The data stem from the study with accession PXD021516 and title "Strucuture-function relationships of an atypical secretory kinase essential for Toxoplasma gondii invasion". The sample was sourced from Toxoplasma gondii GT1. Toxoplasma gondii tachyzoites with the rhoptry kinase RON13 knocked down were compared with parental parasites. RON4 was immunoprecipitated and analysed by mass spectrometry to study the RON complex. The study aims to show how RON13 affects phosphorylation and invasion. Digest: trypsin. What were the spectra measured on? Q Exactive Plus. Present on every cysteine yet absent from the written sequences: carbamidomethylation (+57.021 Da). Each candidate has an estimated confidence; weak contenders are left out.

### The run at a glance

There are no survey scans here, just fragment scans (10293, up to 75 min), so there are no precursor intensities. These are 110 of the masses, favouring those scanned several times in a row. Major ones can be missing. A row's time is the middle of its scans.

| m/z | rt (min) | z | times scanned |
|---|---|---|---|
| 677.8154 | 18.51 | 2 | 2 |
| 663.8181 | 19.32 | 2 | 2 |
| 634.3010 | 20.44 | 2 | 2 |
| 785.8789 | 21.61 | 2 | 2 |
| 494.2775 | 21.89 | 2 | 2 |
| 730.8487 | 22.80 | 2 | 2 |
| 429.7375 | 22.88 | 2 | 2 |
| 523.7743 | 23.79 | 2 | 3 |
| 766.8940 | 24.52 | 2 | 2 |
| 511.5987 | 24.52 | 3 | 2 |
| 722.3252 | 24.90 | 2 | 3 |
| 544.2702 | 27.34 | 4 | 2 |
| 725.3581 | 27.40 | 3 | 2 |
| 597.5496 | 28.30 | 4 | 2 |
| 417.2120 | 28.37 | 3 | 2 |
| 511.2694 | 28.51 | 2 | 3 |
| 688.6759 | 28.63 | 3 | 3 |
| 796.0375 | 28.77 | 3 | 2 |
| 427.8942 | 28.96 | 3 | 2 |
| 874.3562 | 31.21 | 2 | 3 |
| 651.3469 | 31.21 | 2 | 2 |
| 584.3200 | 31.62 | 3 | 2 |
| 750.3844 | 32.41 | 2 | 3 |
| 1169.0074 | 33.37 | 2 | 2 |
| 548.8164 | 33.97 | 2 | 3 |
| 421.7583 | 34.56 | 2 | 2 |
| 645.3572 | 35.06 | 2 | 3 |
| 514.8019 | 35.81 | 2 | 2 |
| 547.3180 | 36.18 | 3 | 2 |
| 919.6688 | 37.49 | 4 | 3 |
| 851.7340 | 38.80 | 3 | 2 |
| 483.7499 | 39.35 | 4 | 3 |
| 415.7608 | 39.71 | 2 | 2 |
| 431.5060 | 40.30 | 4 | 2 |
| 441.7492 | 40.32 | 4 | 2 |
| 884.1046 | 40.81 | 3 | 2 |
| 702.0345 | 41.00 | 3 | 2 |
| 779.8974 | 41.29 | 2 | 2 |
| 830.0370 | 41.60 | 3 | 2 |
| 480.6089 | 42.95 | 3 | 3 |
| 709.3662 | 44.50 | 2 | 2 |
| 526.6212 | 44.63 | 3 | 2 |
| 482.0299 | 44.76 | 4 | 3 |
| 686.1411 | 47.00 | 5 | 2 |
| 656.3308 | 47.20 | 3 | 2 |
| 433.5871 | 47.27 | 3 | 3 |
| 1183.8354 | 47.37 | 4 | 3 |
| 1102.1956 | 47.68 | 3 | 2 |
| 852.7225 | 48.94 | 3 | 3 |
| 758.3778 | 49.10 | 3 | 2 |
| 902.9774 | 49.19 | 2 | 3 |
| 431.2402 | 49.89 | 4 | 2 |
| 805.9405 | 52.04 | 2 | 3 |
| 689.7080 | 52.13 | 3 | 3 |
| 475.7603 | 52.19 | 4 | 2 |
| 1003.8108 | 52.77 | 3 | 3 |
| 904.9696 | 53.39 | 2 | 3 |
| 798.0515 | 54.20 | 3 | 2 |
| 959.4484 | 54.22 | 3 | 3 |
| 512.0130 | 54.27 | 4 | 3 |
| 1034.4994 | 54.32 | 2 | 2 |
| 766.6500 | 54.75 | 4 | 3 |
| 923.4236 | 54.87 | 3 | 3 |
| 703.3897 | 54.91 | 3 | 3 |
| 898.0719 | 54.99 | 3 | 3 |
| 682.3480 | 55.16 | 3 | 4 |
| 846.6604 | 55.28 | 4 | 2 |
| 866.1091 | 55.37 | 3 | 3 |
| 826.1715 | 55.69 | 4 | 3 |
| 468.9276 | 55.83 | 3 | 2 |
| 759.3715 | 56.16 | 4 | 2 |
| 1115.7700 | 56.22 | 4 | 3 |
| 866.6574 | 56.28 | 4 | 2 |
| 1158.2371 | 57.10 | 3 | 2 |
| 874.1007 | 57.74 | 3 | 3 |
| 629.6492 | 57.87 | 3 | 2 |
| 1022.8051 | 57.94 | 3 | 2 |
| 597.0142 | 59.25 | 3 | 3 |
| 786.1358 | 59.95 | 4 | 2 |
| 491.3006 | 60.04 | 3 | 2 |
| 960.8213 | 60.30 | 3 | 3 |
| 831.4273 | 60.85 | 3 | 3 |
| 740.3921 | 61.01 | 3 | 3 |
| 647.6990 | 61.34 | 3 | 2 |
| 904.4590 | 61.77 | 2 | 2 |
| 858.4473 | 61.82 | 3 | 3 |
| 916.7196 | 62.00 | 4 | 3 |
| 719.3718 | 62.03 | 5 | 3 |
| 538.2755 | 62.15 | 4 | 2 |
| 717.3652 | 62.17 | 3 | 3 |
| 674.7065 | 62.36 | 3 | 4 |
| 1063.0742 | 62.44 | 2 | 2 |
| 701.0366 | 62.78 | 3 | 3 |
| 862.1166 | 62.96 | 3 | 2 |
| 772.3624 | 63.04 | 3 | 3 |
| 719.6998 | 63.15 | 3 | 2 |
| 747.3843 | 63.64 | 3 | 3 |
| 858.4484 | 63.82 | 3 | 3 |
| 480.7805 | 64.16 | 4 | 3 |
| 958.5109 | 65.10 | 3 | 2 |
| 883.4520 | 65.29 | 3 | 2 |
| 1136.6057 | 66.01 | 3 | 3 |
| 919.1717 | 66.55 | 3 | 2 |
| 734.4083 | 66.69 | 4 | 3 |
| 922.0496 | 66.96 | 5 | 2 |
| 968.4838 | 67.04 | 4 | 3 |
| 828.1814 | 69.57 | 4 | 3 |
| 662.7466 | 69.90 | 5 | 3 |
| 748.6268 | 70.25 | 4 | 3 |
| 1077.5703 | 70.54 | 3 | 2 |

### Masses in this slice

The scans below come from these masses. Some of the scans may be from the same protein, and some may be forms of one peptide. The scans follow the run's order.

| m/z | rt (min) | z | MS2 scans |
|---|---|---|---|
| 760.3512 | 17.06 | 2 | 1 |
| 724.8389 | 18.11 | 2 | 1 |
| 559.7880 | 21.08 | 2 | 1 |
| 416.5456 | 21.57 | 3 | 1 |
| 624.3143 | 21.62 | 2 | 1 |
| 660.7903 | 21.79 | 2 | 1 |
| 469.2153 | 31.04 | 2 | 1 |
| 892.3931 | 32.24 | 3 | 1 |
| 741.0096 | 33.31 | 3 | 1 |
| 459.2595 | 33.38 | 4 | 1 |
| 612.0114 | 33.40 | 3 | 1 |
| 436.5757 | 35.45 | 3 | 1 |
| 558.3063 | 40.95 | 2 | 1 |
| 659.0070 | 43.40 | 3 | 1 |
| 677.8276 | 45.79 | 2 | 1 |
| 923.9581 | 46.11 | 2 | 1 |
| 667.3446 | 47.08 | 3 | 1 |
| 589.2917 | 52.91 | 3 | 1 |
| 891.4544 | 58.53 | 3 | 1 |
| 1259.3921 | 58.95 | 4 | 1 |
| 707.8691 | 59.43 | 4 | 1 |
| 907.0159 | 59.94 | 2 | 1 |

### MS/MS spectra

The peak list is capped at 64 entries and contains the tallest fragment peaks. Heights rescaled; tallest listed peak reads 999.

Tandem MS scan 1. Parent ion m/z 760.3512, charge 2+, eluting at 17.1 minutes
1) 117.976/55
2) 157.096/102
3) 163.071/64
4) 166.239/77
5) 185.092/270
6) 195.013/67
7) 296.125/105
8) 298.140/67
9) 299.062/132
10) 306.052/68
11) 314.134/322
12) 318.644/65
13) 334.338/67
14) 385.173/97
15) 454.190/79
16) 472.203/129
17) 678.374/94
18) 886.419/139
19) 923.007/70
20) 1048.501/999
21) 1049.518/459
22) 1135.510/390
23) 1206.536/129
Interpretation: SPEASPSTAASSGGASR - 90%
Source protein: Inosine-5'-monophosphate dehydrogenase (Q4VRV8)
Ion assignments: [(157.10, "a2"), (185.09, "b2"), (296.13, "b3-H2O"), (298.14, "PEA internal"), (314.13, "b3"), (385.17, "b4"), (454.19, "b5-H2O"), (472.20, "b5"), (1048.50, "y12")]

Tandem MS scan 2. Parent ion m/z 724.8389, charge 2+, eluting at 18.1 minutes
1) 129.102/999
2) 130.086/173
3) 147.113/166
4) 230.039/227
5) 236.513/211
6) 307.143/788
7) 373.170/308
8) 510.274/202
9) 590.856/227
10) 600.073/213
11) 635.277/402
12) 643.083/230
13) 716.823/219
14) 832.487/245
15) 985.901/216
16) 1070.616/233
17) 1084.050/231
Interpretation: KEDQAELEAQCK - 90%
Source protein: 60S ribosomal protein L7a (TGGT1_261570, A0A125YW74)
Ion assignments: [(129.10, "y1-H2O"), (130.09, "y1-NH3"), (147.11, "y1"), (307.14, "y2"), (373.17, "b3"), (635.28, "y5")]

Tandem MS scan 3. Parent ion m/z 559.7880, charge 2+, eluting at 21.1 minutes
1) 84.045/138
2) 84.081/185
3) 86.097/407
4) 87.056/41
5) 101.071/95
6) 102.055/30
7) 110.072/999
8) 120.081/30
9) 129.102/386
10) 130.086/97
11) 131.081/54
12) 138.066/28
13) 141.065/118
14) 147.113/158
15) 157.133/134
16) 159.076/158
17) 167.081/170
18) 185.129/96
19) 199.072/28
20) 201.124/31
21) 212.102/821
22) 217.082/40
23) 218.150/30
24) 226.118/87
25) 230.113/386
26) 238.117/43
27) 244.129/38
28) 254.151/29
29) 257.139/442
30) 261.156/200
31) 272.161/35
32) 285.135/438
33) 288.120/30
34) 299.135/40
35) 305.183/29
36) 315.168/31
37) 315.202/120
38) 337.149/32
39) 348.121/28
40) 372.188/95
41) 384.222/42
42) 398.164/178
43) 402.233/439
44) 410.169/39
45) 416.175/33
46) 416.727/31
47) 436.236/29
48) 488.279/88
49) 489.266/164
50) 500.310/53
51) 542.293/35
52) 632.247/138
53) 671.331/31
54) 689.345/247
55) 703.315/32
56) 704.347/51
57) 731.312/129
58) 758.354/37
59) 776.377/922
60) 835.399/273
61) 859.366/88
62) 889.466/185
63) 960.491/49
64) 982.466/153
Interpretation: ASALSEASPSAK - 99%
Source protein: Inosine-5'-monophosphate dehydrogenase (Q4VRV8)
Ion assignments: [(84.05, "imm. E-H2O"), (84.08, "imm. K-NH3"), (86.10, "imm. L/I"), (102.06, "imm. E"), (129.10, "y1-H2O"), (130.09, "y1-NH3"), (131.08, "a2"), (141.07, "b2-H2O"), (147.11, "y1"), (157.13, "AL-CO internal"), (159.08, "b2"), (185.13, "AL internal"), (199.07, "SE-H2O internal"), (201.12, "y2-NH3"), (212.10, "b3-H2O"), (217.08, "SE internal"), (218.15, "y2"), (230.11, "b3"), (254.15, "SAL-H2O internal"), (272.16, "SAL internal"), (288.12, "SEA internal"), (305.18, "y3"), (384.22, "y4-H2O"), (402.23, "y4"), (489.27, "y5"), (542.29, "y6-H2O"), (671.33, "y7-H2O"), (689.35, "y7"), (776.38, "y8"), (889.47, "y9"), (960.49, "y10")]
Likely also present: HFMSEVQNK (2+), giving y2 261.16, b2 285.14, b3 416.18, y4 488.28, b5 632.25, b6 731.31, y7 835.40, y8 982.47

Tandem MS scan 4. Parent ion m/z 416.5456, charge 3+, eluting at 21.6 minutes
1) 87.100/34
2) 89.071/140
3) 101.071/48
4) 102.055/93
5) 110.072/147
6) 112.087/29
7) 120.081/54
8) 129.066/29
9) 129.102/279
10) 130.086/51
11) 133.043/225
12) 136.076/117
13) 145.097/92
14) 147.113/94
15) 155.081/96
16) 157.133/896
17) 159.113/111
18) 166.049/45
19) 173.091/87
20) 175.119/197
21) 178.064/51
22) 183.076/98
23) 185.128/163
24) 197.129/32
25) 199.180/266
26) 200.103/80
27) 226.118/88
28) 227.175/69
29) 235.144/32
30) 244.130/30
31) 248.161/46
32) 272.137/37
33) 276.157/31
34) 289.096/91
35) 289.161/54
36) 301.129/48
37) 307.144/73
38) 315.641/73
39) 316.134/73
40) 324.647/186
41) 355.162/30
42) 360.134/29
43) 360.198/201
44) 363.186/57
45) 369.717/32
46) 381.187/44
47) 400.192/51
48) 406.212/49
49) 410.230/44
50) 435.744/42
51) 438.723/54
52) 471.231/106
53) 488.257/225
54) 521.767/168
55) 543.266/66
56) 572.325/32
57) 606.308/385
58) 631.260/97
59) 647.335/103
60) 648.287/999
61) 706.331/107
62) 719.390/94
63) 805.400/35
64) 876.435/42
Interpretation: AQATAVYHVCK - 90%
Source protein: Inosine-5'-monophosphate dehydrogenase (Q4VRV8)
Ion assignments: [(101.07, "imm. Q"), (110.07, "imm. H"), (129.10, "y1-H2O"), (130.09, "y1-NH3"), (133.04, "imm. C(cam)"), (136.08, "imm. Y"), (147.11, "y1"), (183.08, "b2-NH3"), (200.10, "b2"), (272.14, "y4^2"), (307.14, "y2"), (355.16, "b4-NH3"), (406.21, "y3"), (438.72, "y7^2"), (543.27, "y4"), (706.33, "y5"), (805.40, "y6"), (876.44, "y7")]

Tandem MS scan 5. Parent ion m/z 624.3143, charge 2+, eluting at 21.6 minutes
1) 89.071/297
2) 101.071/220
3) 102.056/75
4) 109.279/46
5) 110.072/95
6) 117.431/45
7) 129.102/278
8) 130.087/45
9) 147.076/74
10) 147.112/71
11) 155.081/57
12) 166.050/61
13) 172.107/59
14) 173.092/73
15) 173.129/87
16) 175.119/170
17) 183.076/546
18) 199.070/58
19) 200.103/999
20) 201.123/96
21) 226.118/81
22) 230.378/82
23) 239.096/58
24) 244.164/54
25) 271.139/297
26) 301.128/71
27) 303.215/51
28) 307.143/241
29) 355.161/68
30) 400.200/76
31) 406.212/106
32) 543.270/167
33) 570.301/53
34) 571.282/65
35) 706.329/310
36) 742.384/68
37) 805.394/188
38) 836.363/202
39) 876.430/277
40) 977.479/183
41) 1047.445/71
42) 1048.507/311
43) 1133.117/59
The same neutral mass as scan 4, in a different charge state and at about the same time. The peaks in common include that scan's b2, y1, y2, y3, y4, y5, y6 and y7.
Interpretation: AQATAVYHVCK - 99%
Source protein: Inosine-5'-monophosphate dehydrogenase (Q4VRV8)
Ion assignments: [(101.07, "imm. Q"), (110.07, "imm. H"), (129.10, "y1-H2O"), (130.09, "y1-NH3"), (147.11, "y1"), (155.08, "AT-H2O internal"), (172.11, "a2"), (173.09, "AT internal"), (183.08, "b2-NH3"), (200.10, "b2"), (271.14, "b3"), (301.13, "YH internal"), (307.14, "y2"), (355.16, "b4-NH3"), (406.21, "y3"), (543.27, "y4"), (706.33, "y5"), (805.39, "y6"), (876.43, "y7"), (977.48, "y8"), (1048.51, "y9")]

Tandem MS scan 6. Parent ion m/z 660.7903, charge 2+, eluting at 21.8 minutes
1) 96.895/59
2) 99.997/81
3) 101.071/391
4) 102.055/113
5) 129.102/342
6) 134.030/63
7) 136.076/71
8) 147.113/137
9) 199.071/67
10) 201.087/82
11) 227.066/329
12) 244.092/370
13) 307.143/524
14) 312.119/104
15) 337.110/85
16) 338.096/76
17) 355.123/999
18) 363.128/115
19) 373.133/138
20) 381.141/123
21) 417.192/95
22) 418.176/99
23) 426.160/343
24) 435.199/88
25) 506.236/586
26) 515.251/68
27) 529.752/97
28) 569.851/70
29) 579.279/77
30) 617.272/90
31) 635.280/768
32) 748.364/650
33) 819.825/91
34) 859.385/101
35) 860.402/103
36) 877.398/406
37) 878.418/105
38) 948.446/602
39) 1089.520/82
Compared with scan 2, this peptide measures about 128.10 Da lighter. Shared peaks include that scan's y1, y2 and y5.
Interpretation: EDQAELEAQCK - 99%
Source protein: 60S ribosomal protein L7a (TGGT1_261570, A0A125YW74)
Ion assignments: [(101.07, "imm. Q"), (102.06, "a1"), (129.10, "y1-H2O"), (147.11, "y1"), (201.09, "AE internal"), (227.07, "b2-H2O"), (244.09, "DQ internal"), (307.14, "y2"), (355.12, "b3-H2O"), (373.13, "b3"), (417.19, "y3-H2O"), (418.18, "y3-NH3"), (426.16, "b4-H2O"), (435.20, "y3"), (506.24, "y4"), (529.75, "y9-H2O^2"), (617.27, "y5-H2O"), (635.28, "y5"), (748.36, "y6"), (859.39, "y7-H2O"), (877.40, "y7"), (948.45, "y8")]

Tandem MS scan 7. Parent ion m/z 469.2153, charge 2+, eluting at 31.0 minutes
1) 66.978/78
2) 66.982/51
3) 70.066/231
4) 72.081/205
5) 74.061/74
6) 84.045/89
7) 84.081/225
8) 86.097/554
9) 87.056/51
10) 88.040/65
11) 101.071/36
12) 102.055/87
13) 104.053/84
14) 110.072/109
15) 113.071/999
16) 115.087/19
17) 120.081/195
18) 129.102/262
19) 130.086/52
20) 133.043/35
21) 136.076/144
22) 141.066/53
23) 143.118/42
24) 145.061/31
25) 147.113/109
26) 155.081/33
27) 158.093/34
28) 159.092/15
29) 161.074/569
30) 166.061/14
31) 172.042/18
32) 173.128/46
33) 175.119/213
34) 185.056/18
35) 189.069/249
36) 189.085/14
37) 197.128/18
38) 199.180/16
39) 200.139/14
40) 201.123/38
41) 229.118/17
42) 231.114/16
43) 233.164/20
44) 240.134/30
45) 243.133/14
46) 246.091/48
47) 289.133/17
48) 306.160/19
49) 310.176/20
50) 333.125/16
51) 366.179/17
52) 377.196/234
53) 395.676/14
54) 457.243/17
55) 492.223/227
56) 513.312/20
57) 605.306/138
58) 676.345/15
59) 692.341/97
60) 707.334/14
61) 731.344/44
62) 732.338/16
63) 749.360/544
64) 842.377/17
Interpretation: GMGSLDAMR - 99%
Source protein: Inosine-5'-monophosphate dehydrogenase (Q4VRV8)
Ion assignments: [(86.10, "imm. L/I"), (88.04, "imm. D"), (104.05, "imm. M"), (145.06, "GS internal"), (158.09, "y1-NH3"), (161.07, "a2"), (173.13, "SL-CO internal"), (175.12, "y1"), (189.07, "b2"), (201.12, "SL internal"), (229.12, "LD internal"), (246.09, "b3"), (289.13, "y2-NH3"), (306.16, "y2"), (333.13, "b4"), (366.18, "y7-H2O^2"), (377.20, "y3"), (492.22, "y4"), (605.31, "y5"), (692.34, "y6"), (731.34, "y7-H2O"), (732.34, "y7-NH3"), (749.36, "y7")]

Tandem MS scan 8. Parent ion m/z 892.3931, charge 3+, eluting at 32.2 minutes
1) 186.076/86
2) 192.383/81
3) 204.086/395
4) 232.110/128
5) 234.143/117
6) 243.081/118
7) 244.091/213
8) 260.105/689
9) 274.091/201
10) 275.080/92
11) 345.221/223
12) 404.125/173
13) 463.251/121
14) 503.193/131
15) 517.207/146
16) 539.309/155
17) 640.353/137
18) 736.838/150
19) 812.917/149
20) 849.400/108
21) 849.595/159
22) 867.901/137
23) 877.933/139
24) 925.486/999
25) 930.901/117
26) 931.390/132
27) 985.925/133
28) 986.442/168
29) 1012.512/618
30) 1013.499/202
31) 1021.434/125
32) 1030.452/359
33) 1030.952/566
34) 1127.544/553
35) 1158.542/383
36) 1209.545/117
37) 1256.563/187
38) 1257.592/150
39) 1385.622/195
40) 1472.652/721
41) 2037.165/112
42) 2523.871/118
Interpretation: VCNELAQECVSEEDSPSTTGHGLR - 99%
Source protein: Orotidine 5'-phosphate decarboxylase (TGGT1_259690, S7UY68)
Ion assignments: [(232.11, "a2"), (244.09, "NE internal"), (260.11, "b2"), (275.08, "CN internal"), (345.22, "y3"), (404.13, "CNE internal"), (463.25, "y9^2"), (503.19, "b4"), (517.21, "CNEL internal"), (539.31, "y5"), (640.35, "y6"), (736.84, "y14^2"), (925.49, "y9"), (930.90, "y17^2"), (985.93, "y18-H2O^2"), (1012.51, "y10"), (1021.43, "y19-H2O^2"), (1030.45, "y19^2"), (1030.95, "y19^2 13C"), (1127.54, "y11"), (1256.56, "y12"), (1385.62, "y13"), (1472.65, "y14")]

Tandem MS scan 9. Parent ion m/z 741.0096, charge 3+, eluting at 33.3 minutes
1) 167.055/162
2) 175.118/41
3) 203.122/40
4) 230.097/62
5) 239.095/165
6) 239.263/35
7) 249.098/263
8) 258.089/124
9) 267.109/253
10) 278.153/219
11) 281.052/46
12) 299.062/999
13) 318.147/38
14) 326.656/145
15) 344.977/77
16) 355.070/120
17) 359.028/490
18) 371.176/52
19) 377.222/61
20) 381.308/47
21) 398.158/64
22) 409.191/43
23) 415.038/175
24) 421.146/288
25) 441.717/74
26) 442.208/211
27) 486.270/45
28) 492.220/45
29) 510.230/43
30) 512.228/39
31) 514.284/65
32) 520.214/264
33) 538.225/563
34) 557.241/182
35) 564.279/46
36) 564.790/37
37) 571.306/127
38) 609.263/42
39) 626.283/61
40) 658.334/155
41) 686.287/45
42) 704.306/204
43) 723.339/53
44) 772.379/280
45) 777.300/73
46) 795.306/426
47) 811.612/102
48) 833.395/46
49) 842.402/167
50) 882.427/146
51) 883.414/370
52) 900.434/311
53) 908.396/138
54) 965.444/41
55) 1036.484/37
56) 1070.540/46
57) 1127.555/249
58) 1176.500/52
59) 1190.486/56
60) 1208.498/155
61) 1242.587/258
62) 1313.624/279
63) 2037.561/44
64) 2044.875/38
Interpretation: EHGDVPCIADGGIQNSGHVMK - 99%
Source protein: Inosine-5'-monophosphate dehydrogenase (Q4VRV8)
Ion assignments: [(230.10, "PC-CO internal"), (249.10, "b2-H2O"), (258.09, "PC internal"), (267.11, "b2"), (278.15, "y2"), (318.15, "b6^2"), (371.18, "PCI internal"), (377.22, "y3"), (398.16, "b7^2"), (421.15, "b4-H2O"), (441.72, "y8-H2O^2"), (442.21, "y8-NH3^2"), (510.23, "a5"), (514.28, "y4"), (520.21, "b5-H2O"), (538.23, "b5"), (557.24, "PCIAD internal"), (564.28, "y11^2"), (571.31, "y5"), (658.33, "y6"), (772.38, "y7"), (777.30, "b7-H2O"), (795.31, "b7"), (833.40, "y16-H2O^2"), (842.40, "y16^2"), (882.43, "y8-H2O"), (883.41, "y8-NH3"), (900.43, "y8"), (908.40, "b8"), (1070.54, "y10"), (1127.56, "y11"), (1190.49, "b12-H2O"), (1208.50, "b12"), (1242.59, "y12"), (1313.62, "y13")]

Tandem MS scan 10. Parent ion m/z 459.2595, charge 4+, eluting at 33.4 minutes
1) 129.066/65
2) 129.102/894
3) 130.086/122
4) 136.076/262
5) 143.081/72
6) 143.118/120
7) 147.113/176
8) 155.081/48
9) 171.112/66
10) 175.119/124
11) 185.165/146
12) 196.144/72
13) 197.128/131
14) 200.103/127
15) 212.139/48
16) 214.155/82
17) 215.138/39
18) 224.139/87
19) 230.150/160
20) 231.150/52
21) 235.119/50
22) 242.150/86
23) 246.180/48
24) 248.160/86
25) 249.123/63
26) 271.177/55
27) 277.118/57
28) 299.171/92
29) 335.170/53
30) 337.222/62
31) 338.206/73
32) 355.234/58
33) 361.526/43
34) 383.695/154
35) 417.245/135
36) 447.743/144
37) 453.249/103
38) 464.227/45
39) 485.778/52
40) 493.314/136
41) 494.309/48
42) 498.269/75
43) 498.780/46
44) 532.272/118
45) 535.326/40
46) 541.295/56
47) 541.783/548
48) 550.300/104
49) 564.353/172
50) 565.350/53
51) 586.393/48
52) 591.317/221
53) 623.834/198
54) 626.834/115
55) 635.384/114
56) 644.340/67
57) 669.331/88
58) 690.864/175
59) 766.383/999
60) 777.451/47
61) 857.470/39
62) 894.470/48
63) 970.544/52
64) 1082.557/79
Interpretation: QLLVGAAVSTKPHDIER - 99%
Source protein: Inosine-5'-monophosphate dehydrogenase (Q4VRV8)
Ion assignments: [(129.07, "GA internal"), (143.08, "AA internal"), (143.12, "AV-CO internal"), (171.11, "AV internal"), (175.12, "y1"), (200.10, "GAA internal"), (212.14, "TK-H2O internal"), (214.16, "a2"), (224.14, "b2-H2O"), (230.15, "TK internal"), (235.12, "PH internal"), (242.15, "b2"), (299.17, "VGAA internal"), (335.17, "y5^2"), (337.22, "b3-H2O"), (338.21, "b3-NH3"), (355.23, "b3"), (361.53, "y9^3"), (383.70, "y6^2"), (417.25, "y3"), (447.74, "y7^2"), (493.31, "b5-H2O"), (498.27, "y8^2"), (532.27, "y4"), (541.78, "y9^2"), (564.35, "b6-H2O"), (591.32, "y10^2"), (626.83, "y11^2"), (635.38, "b7-H2O"), (669.33, "y5"), (690.86, "y13^2"), (766.38, "y6"), (894.47, "y7"), (1082.56, "y9")]

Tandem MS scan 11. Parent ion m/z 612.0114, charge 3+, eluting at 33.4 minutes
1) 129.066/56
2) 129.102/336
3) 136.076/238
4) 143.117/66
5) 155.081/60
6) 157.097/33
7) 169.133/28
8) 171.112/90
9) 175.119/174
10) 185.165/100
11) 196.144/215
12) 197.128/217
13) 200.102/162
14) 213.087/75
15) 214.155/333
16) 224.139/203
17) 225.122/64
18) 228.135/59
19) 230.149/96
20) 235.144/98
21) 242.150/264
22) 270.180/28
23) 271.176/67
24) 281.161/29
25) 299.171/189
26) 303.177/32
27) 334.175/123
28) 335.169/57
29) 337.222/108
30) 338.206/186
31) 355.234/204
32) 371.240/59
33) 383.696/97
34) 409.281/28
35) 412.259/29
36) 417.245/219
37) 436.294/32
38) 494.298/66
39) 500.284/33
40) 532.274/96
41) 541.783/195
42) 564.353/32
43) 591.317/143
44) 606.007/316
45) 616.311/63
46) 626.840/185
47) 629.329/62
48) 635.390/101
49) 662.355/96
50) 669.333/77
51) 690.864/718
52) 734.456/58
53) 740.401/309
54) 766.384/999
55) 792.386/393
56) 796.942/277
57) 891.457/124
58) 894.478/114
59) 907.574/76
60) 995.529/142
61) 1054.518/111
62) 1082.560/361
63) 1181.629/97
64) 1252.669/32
The same neutral mass as scan 10, at another charge and at about the same time. Shared peaks include that scan's y6, y6^2, y7, y9, y9^2, y10^2, y11^2 and y13^2.
Interpretation: QLLVGAAVSTKPHDIER - 99%
Source protein: Inosine-5'-monophosphate dehydrogenase (Q4VRV8)
Ion assignments: [(129.07, "GA internal"), (129.10, "VG-CO internal"), (143.12, "AV-CO internal"), (157.10, "VG internal"), (171.11, "AV internal"), (175.12, "y1"), (200.10, "GAA internal"), (214.16, "a2"), (224.14, "b2-H2O"), (225.12, "b2-NH3"), (228.14, "VGA internal"), (230.15, "TK internal"), (242.15, "b2"), (270.18, "LVG internal"), (299.17, "VGAA internal"), (335.17, "y5^2"), (337.22, "b3-H2O"), (338.21, "b3-NH3"), (355.23, "b3"), (383.70, "y6^2"), (417.25, "y3"), (436.29, "b4-H2O"), (494.30, "b5-NH3"), (532.27, "y4"), (541.78, "y9^2"), (564.35, "b6-H2O"), (591.32, "y10^2"), (606.01, "prec-H2O^3"), (626.84, "y11^2"), (635.39, "b7-H2O"), (662.36, "y12^2"), (669.33, "y5"), (690.86, "y13^2"), (734.46, "b8-H2O"), (740.40, "y14^2"), (766.38, "y6"), (796.94, "y15^2"), (894.48, "y7"), (995.53, "y8"), (1082.56, "y9"), (1181.63, "y10"), (1252.67, "y11")]

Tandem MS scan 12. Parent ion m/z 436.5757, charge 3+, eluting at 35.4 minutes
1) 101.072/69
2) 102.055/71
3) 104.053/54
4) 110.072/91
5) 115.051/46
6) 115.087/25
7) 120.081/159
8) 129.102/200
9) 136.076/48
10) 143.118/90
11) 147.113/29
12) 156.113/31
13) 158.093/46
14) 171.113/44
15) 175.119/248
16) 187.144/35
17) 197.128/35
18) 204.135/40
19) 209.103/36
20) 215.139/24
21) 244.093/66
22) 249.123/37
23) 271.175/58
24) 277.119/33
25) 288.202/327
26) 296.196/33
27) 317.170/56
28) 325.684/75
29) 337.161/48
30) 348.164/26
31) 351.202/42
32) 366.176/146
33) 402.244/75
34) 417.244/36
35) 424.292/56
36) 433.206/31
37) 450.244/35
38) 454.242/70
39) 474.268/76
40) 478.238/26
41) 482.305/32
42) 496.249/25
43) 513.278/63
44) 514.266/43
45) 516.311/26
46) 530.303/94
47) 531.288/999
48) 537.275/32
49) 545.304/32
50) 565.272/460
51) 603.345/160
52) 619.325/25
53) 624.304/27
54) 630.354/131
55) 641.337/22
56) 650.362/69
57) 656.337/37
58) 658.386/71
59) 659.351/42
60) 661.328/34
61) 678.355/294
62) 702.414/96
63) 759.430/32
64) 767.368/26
Interpretation: DLHAQLVGGELR - 99%
Source protein: Inosine-5'-monophosphate dehydrogenase (Q4VRV8)
Ion assignments: [(101.07, "imm. Q"), (102.06, "imm. E"), (110.07, "imm. H"), (115.05, "GG internal"), (158.09, "y1-NH3"), (175.12, "y1"), (209.10, "HA internal"), (244.09, "GGE internal"), (271.18, "y2-NH3"), (288.20, "y2"), (337.16, "HAQ internal"), (348.16, "b3-H2O"), (366.18, "b3"), (417.24, "y3"), (450.24, "LHAQ internal"), (474.27, "y4"), (513.28, "y5-H2O"), (514.27, "y5-NH3"), (531.29, "y5"), (537.28, "a5"), (565.27, "b5"), (630.35, "y6"), (650.36, "a6"), (661.33, "b6-NH3"), (678.36, "b6")]

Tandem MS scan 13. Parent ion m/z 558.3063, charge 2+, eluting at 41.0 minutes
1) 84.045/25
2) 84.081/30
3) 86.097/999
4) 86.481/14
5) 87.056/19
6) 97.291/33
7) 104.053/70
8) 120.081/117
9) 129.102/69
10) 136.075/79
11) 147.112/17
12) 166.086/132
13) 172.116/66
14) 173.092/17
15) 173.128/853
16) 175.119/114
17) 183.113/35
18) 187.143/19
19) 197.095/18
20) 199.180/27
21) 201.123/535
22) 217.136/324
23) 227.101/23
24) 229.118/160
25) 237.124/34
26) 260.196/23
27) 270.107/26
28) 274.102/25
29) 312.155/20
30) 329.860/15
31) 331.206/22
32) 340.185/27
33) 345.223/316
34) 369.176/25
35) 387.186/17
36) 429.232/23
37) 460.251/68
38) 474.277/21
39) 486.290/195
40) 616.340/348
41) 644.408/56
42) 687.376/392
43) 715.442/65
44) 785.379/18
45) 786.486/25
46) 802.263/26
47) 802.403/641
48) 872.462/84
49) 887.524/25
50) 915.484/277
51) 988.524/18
Interpretation: SLIDAGVDGLR - 99%
Source protein: Inosine-5'-monophosphate dehydrogenase (Q4VRV8)
Ion assignments: [(86.10, "imm. L/I"), (173.13, "a2"), (175.12, "y1"), (183.11, "b2-H2O"), (201.12, "b2"), (229.12, "ID internal"), (345.22, "y3"), (429.23, "b4"), (460.25, "y4"), (616.34, "y6"), (687.38, "y7"), (785.38, "y8-NH3"), (802.40, "y8"), (915.48, "y9")]

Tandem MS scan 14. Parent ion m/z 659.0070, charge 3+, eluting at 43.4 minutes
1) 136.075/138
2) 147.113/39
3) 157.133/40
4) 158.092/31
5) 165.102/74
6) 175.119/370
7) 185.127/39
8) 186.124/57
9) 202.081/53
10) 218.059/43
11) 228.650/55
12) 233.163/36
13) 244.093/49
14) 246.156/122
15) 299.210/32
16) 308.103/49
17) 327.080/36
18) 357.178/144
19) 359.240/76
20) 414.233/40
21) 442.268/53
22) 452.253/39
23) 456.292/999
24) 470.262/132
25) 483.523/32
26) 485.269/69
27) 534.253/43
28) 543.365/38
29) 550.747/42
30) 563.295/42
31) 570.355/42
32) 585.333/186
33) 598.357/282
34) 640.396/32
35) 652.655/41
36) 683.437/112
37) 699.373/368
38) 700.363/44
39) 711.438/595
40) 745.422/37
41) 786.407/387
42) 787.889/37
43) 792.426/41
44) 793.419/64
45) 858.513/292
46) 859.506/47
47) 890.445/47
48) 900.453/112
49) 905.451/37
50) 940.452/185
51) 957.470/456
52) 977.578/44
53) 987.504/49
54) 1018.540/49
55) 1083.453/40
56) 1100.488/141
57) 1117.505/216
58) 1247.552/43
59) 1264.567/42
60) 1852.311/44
Interpretation: KLGDALLFCGNSNEPLAR - 99%
Source protein: ribose-phosphate diphosphokinase (TGGT1_220100, S7VVA0)
Ion assignments: [(157.13, "AL-CO internal"), (158.09, "y1-NH3"), (175.12, "y1"), (185.13, "AL internal"), (202.08, "NS internal"), (218.06, "CG internal"), (228.65, "y4^2"), (244.09, "NE internal"), (246.16, "y2"), (299.21, "b3"), (308.10, "FC internal"), (357.18, "LGDA internal"), (359.24, "y3"), (414.23, "b4"), (456.29, "y4"), (485.27, "b5"), (550.75, "y10-NH3^2"), (585.33, "y5"), (598.36, "b6"), (699.37, "y6"), (711.44, "b7"), (786.41, "y7"), (858.51, "b8"), (900.45, "y8"), (940.45, "y9-NH3"), (957.47, "y9"), (1018.54, "b9"), (1100.49, "y10-NH3"), (1117.51, "y10"), (1247.55, "y11-NH3"), (1264.57, "y11")]

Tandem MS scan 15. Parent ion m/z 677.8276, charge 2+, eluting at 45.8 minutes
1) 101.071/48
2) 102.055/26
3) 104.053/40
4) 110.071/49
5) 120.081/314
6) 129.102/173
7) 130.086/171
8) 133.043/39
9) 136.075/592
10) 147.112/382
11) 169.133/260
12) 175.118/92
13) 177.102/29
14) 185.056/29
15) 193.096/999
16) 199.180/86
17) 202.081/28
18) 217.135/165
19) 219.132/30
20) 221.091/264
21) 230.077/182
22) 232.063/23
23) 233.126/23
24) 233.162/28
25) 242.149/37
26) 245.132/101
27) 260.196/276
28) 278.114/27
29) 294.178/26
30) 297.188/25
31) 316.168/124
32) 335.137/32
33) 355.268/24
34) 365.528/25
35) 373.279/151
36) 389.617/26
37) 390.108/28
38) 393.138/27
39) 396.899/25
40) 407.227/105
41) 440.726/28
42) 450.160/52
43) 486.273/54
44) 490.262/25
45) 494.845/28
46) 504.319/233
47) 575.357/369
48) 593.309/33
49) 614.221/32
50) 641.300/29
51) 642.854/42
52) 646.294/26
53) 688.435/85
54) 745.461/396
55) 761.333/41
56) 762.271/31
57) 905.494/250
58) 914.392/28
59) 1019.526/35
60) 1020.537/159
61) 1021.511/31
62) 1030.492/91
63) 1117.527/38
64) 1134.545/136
Interpretation: GYNDCGIAMLIK - 99%
Source protein: ribose-phosphate diphosphokinase (TGGT1_220100, S7VVA0)
Ion assignments: [(104.05, "imm. M"), (129.10, "y1-H2O"), (130.09, "y1-NH3"), (133.04, "imm. C(cam)"), (136.08, "imm. Y"), (147.11, "y1"), (193.10, "a2"), (202.08, "ND-CO internal"), (217.14, "ML-CO internal"), (221.09, "b2"), (230.08, "ND internal"), (242.15, "GIA internal"), (245.13, "ML internal"), (260.20, "y2"), (278.11, "YN internal"), (316.17, "IAM internal"), (335.14, "b3"), (355.27, "y3-H2O"), (373.28, "y3"), (390.11, "NDC internal"), (393.14, "YND internal"), (450.16, "b4"), (504.32, "y4"), (575.36, "y5"), (688.44, "y6"), (745.46, "y7"), (905.49, "y8"), (1117.53, "y10-NH3")]

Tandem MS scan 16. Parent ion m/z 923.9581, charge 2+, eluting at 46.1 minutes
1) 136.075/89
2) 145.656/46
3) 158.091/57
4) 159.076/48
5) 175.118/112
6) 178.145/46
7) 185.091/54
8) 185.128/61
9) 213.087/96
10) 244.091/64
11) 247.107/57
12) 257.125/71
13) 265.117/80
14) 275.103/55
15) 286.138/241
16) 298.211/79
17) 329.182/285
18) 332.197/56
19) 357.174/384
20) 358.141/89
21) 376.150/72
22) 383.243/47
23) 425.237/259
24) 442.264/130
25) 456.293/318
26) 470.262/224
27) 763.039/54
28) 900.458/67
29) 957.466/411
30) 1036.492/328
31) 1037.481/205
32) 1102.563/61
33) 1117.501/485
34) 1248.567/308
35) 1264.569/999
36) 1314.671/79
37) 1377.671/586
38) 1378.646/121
Relative to scan 14, this peptide measures about 128.10 Da lighter. Shared peaks include scan 14's y1, y4, y8, y9, y10 and y11. Shifted by that mass: scan 14's b4 to 286.14 (b3 here), b5 to 357.17 (b4 here), b6 to 470.26 (b5 here).
Interpretation: LGDALLFCGNSNEPLAR - 99%
Source protein: ribose-phosphate diphosphokinase (TGGT1_220100, S7VVA0)
Ion assignments: [(158.09, "y1-NH3"), (175.12, "y1"), (185.13, "AL internal"), (244.09, "NE internal"), (286.14, "b3"), (298.21, "ALL internal"), (329.18, "a4"), (357.17, "b4"), (442.26, "a5"), (456.29, "y4"), (470.26, "b5"), (900.46, "y8"), (957.47, "y9"), (1117.50, "y10"), (1264.57, "y11"), (1377.67, "y12")]

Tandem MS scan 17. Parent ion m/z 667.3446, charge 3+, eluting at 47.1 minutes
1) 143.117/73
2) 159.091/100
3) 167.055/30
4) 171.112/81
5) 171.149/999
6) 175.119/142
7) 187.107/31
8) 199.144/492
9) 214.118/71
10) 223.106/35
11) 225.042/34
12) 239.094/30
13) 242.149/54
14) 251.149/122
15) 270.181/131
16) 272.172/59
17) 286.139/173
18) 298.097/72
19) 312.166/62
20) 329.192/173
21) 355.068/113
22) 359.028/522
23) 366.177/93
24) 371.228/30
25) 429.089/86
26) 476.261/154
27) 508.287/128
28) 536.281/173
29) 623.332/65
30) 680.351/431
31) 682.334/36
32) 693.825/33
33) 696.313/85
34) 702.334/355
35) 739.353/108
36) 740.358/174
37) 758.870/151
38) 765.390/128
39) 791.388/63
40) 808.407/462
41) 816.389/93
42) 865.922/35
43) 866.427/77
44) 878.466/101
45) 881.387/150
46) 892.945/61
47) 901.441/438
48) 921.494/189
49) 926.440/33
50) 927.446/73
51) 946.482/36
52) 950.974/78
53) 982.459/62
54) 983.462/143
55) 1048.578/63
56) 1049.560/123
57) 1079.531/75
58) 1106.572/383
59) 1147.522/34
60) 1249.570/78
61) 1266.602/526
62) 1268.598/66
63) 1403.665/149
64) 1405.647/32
Interpretation: VVAVDLHCGQIQGFFGPR - 99%
Source protein: ribose-phosphate diphosphokinase (TGGT1_220100, S7VVA0)
Ion assignments: [(143.12, "VA-CO internal"), (171.11, "VA internal"), (171.15, "a2"), (175.12, "y1"), (199.14, "b2"), (242.15, "QI internal"), (251.15, "LH internal"), (270.18, "b3"), (272.17, "y2"), (286.14, "AVD internal"), (298.10, "HC internal"), (312.17, "y5^2"), (329.19, "y3"), (366.18, "DLH internal"), (476.26, "y4"), (623.33, "y5"), (680.35, "y6"), (693.83, "y12-NH3^2"), (702.33, "y12^2"), (758.87, "y13^2"), (791.39, "y7-NH3"), (808.41, "y7"), (816.39, "y14^2"), (865.92, "y15^2"), (901.44, "y16^2"), (921.49, "y8"), (950.97, "y17^2"), (1049.56, "y9"), (1079.53, "b10"), (1106.57, "y10"), (1249.57, "y11-NH3"), (1266.60, "y11"), (1403.67, "y12")]

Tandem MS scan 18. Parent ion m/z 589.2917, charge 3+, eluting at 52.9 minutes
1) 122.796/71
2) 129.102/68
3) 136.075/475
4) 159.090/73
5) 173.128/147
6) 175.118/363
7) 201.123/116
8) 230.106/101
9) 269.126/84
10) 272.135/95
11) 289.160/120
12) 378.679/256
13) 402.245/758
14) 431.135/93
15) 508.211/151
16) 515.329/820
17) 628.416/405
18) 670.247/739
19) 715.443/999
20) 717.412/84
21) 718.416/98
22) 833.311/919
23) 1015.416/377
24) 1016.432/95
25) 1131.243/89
Interpretation: VCGFECIQGSLLNLR - 90%
Source protein: Uncharacterized protein (TGGT1_223010, A0A125YYF5)
Ion assignments: [(173.13, "SL-CO internal"), (175.12, "y1"), (201.12, "SL internal"), (402.25, "y3"), (515.33, "y4"), (628.42, "y5"), (715.44, "y6")]

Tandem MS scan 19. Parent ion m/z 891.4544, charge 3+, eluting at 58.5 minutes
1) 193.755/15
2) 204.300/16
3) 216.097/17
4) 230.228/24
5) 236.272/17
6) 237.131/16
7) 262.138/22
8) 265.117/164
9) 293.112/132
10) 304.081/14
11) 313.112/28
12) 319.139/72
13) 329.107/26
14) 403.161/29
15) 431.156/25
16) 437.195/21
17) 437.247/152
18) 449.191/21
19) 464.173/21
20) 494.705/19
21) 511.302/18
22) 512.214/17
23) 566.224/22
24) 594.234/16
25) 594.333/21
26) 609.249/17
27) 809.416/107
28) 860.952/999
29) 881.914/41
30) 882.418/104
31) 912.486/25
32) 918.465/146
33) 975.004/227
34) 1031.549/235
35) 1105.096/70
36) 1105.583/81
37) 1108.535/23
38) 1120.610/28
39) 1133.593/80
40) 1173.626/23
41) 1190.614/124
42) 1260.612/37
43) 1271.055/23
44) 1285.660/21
Interpretation: YENGFILDPFVLRPSDSVADVYR - 90%
Source protein: Inosine-5'-monophosphate dehydrogenase (Q4VRV8)
Ion assignments: [(265.12, "a2"), (293.11, "b2"), (319.14, "NGF internal"), (437.25, "y3"), (464.17, "b4"), (809.42, "y7"), (860.95, "y15^2"), (918.47, "y16^2"), (975.00, "y17^2"), (1031.55, "y18^2"), (1108.54, "y10"), (1133.59, "y20^2"), (1190.61, "y21^2")]

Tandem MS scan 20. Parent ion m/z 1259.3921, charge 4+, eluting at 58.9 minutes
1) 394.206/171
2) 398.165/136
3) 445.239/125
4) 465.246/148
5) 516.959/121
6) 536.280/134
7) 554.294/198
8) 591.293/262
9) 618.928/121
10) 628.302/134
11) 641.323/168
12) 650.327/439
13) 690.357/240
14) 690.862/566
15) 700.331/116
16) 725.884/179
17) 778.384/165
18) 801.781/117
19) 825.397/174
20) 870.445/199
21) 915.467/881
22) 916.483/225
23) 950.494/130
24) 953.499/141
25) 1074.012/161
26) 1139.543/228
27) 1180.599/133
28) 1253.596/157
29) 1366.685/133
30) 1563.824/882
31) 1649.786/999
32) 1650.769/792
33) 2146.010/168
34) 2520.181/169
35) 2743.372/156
Interpretation: unidentified

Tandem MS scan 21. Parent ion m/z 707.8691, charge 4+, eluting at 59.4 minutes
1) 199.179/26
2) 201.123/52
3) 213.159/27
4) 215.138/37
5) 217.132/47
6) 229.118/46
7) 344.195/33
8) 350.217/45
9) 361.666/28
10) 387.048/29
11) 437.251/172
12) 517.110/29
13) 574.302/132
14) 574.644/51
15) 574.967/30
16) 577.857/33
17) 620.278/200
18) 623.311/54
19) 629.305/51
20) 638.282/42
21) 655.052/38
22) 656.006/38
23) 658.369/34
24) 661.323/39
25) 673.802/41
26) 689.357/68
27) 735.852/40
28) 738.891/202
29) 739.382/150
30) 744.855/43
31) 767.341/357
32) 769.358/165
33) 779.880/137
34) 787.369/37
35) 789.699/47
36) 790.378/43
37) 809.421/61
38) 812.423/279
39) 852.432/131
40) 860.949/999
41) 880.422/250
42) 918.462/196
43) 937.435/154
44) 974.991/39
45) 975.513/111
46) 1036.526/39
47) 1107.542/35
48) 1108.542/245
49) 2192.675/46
Relative to scan 19, this peptide measures about 156.11 Da heavier. Shared peaks include scan 19's y3, y7, y16^2 and y17^2. Shifted by that mass: that scan's b4 to 620.28 (b5 here).
Interpretation: RYENGFILDPFVLRPSDSVADVYR - 90%
Source protein: Inosine-5'-monophosphate dehydrogenase (Q4VRV8)
Ion assignments: [(201.12, "LD-CO internal"), (213.16, "VL internal"), (229.12, "LD internal"), (344.20, "PFV internal"), (437.25, "y3"), (574.30, "b14^3"), (620.28, "b5"), (623.31, "y5"), (689.36, "y12^2"), (738.89, "y13^2"), (767.34, "b6"), (809.42, "y7"), (812.42, "y14^2"), (852.43, "b14-NH3^2"), (860.95, "b14^2"), (880.42, "b7"), (918.46, "y16^2"), (974.99, "y17^2"), (975.51, "b8-H2O"), (1108.54, "b9")]

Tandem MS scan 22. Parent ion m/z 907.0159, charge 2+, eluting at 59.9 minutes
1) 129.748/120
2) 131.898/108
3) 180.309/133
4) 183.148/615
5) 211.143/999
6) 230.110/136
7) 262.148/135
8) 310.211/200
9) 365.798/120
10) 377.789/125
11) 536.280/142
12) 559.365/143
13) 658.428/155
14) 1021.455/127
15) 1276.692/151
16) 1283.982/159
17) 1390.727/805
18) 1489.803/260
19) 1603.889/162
Interpretation: LPIVNDNFELVALISR - 90%
Source protein: Inosine-5'-monophosphate dehydrogenase (Q4VRV8)
Ion assignments: [(183.15, "a2"), (211.14, "b2"), (262.15, "y2"), (310.21, "PIV internal"), (559.37, "y5"), (658.43, "y6"), (1276.69, "y11"), (1390.73, "y12"), (1489.80, "y13")]

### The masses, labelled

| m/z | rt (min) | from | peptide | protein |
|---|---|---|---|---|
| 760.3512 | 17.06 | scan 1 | SPEASPSTAASSGGASR | Inosine-5'-monophosphate dehydrogenase (Q4VRV8) |
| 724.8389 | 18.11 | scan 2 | KEDQAELEAQCK | 60S ribosomal protein L7a (A0A125YW74) |
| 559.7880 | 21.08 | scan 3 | ASALSEASPSAK | Inosine-5'-monophosphate dehydrogenase (Q4VRV8) |
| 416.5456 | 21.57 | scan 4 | AQATAVYHVCK | Inosine-5'-monophosphate dehydrogenase (Q4VRV8) |
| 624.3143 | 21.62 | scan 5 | AQATAVYHVCK | Inosine-5'-monophosphate dehydrogenase (Q4VRV8) |
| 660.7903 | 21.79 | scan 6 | EDQAELEAQCK | 60S ribosomal protein L7a (A0A125YW74) |
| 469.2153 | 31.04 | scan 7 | GMGSLDAMR | Inosine-5'-monophosphate dehydrogenase (Q4VRV8) |
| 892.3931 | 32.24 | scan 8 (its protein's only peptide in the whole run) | VCNELAQECVSEEDSPSTTGHGLR | Orotidine 5'-phosphate decarboxylase (S7UY68) (rests on one peptide) |
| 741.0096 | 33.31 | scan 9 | EHGDVPCIADGGIQNSGHVMK | Inosine-5'-monophosphate dehydrogenase (Q4VRV8) |
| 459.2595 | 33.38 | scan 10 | QLLVGAAVSTKPHDIER | Inosine-5'-monophosphate dehydrogenase (Q4VRV8) |
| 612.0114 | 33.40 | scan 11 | QLLVGAAVSTKPHDIER | Inosine-5'-monophosphate dehydrogenase (Q4VRV8) |
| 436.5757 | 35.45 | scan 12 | DLHAQLVGGELR | Inosine-5'-monophosphate dehydrogenase (Q4VRV8) |
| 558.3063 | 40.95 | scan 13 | SLIDAGVDGLR | Inosine-5'-monophosphate dehydrogenase (Q4VRV8) |
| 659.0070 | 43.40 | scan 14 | KLGDALLFCGNSNEPLAR | ribose-phosphate diphosphokinase (S7VVA0) |
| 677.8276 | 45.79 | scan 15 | GYNDCGIAMLIK | ribose-phosphate diphosphokinase (S7VVA0) |
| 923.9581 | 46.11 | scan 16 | LGDALLFCGNSNEPLAR | ribose-phosphate diphosphokinase (S7VVA0) |
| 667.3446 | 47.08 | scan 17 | VVAVDLHCGQIQGFFGPR | ribose-phosphate diphosphokinase (S7VVA0) |
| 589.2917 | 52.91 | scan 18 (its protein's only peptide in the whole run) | VCGFECIQGSLLNLR | Uncharacterized protein (A0A125YYF5) (rests on one peptide) |
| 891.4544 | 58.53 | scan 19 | YENGFILDPFVLRPSDSVADVYR | Inosine-5'-monophosphate dehydrogenase (Q4VRV8) |
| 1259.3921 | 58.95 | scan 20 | unassigned | - |
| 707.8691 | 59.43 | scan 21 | RYENGFILDPFVLRPSDSVADVYR | Inosine-5'-monophosphate dehydrogenase (Q4VRV8) |
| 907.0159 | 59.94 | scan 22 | LPIVNDNFELVALISR | Inosine-5'-monophosphate dehydrogenase (Q4VRV8) |

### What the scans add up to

- Scans 1, 3, 4, 5, 7, 9, 10, 11, 12, 13, 19, 21 and 22: 11 peptides of Inosine-5'-monophosphate dehydrogenase (Q4VRV8). These scans cover residues 97-120, 193-208, 227-243, 296-306, 326-336, 340-360, 398-406, 422-450 and 514-525 of its 551 residues.
- Scans 2 and 6: 2 peptides of 60S ribosomal protein L7a (TGGT1_261570, A0A125YW74). These scans cover residues 216-227 of its 276 residues.
- Scans 14, 15, 16 and 17: 4 peptides of ribose-phosphate diphosphokinase (TGGT1_220100, S7VVA0). These scans cover residues 234-251, 358-375 and 423-434 of its 557 residues.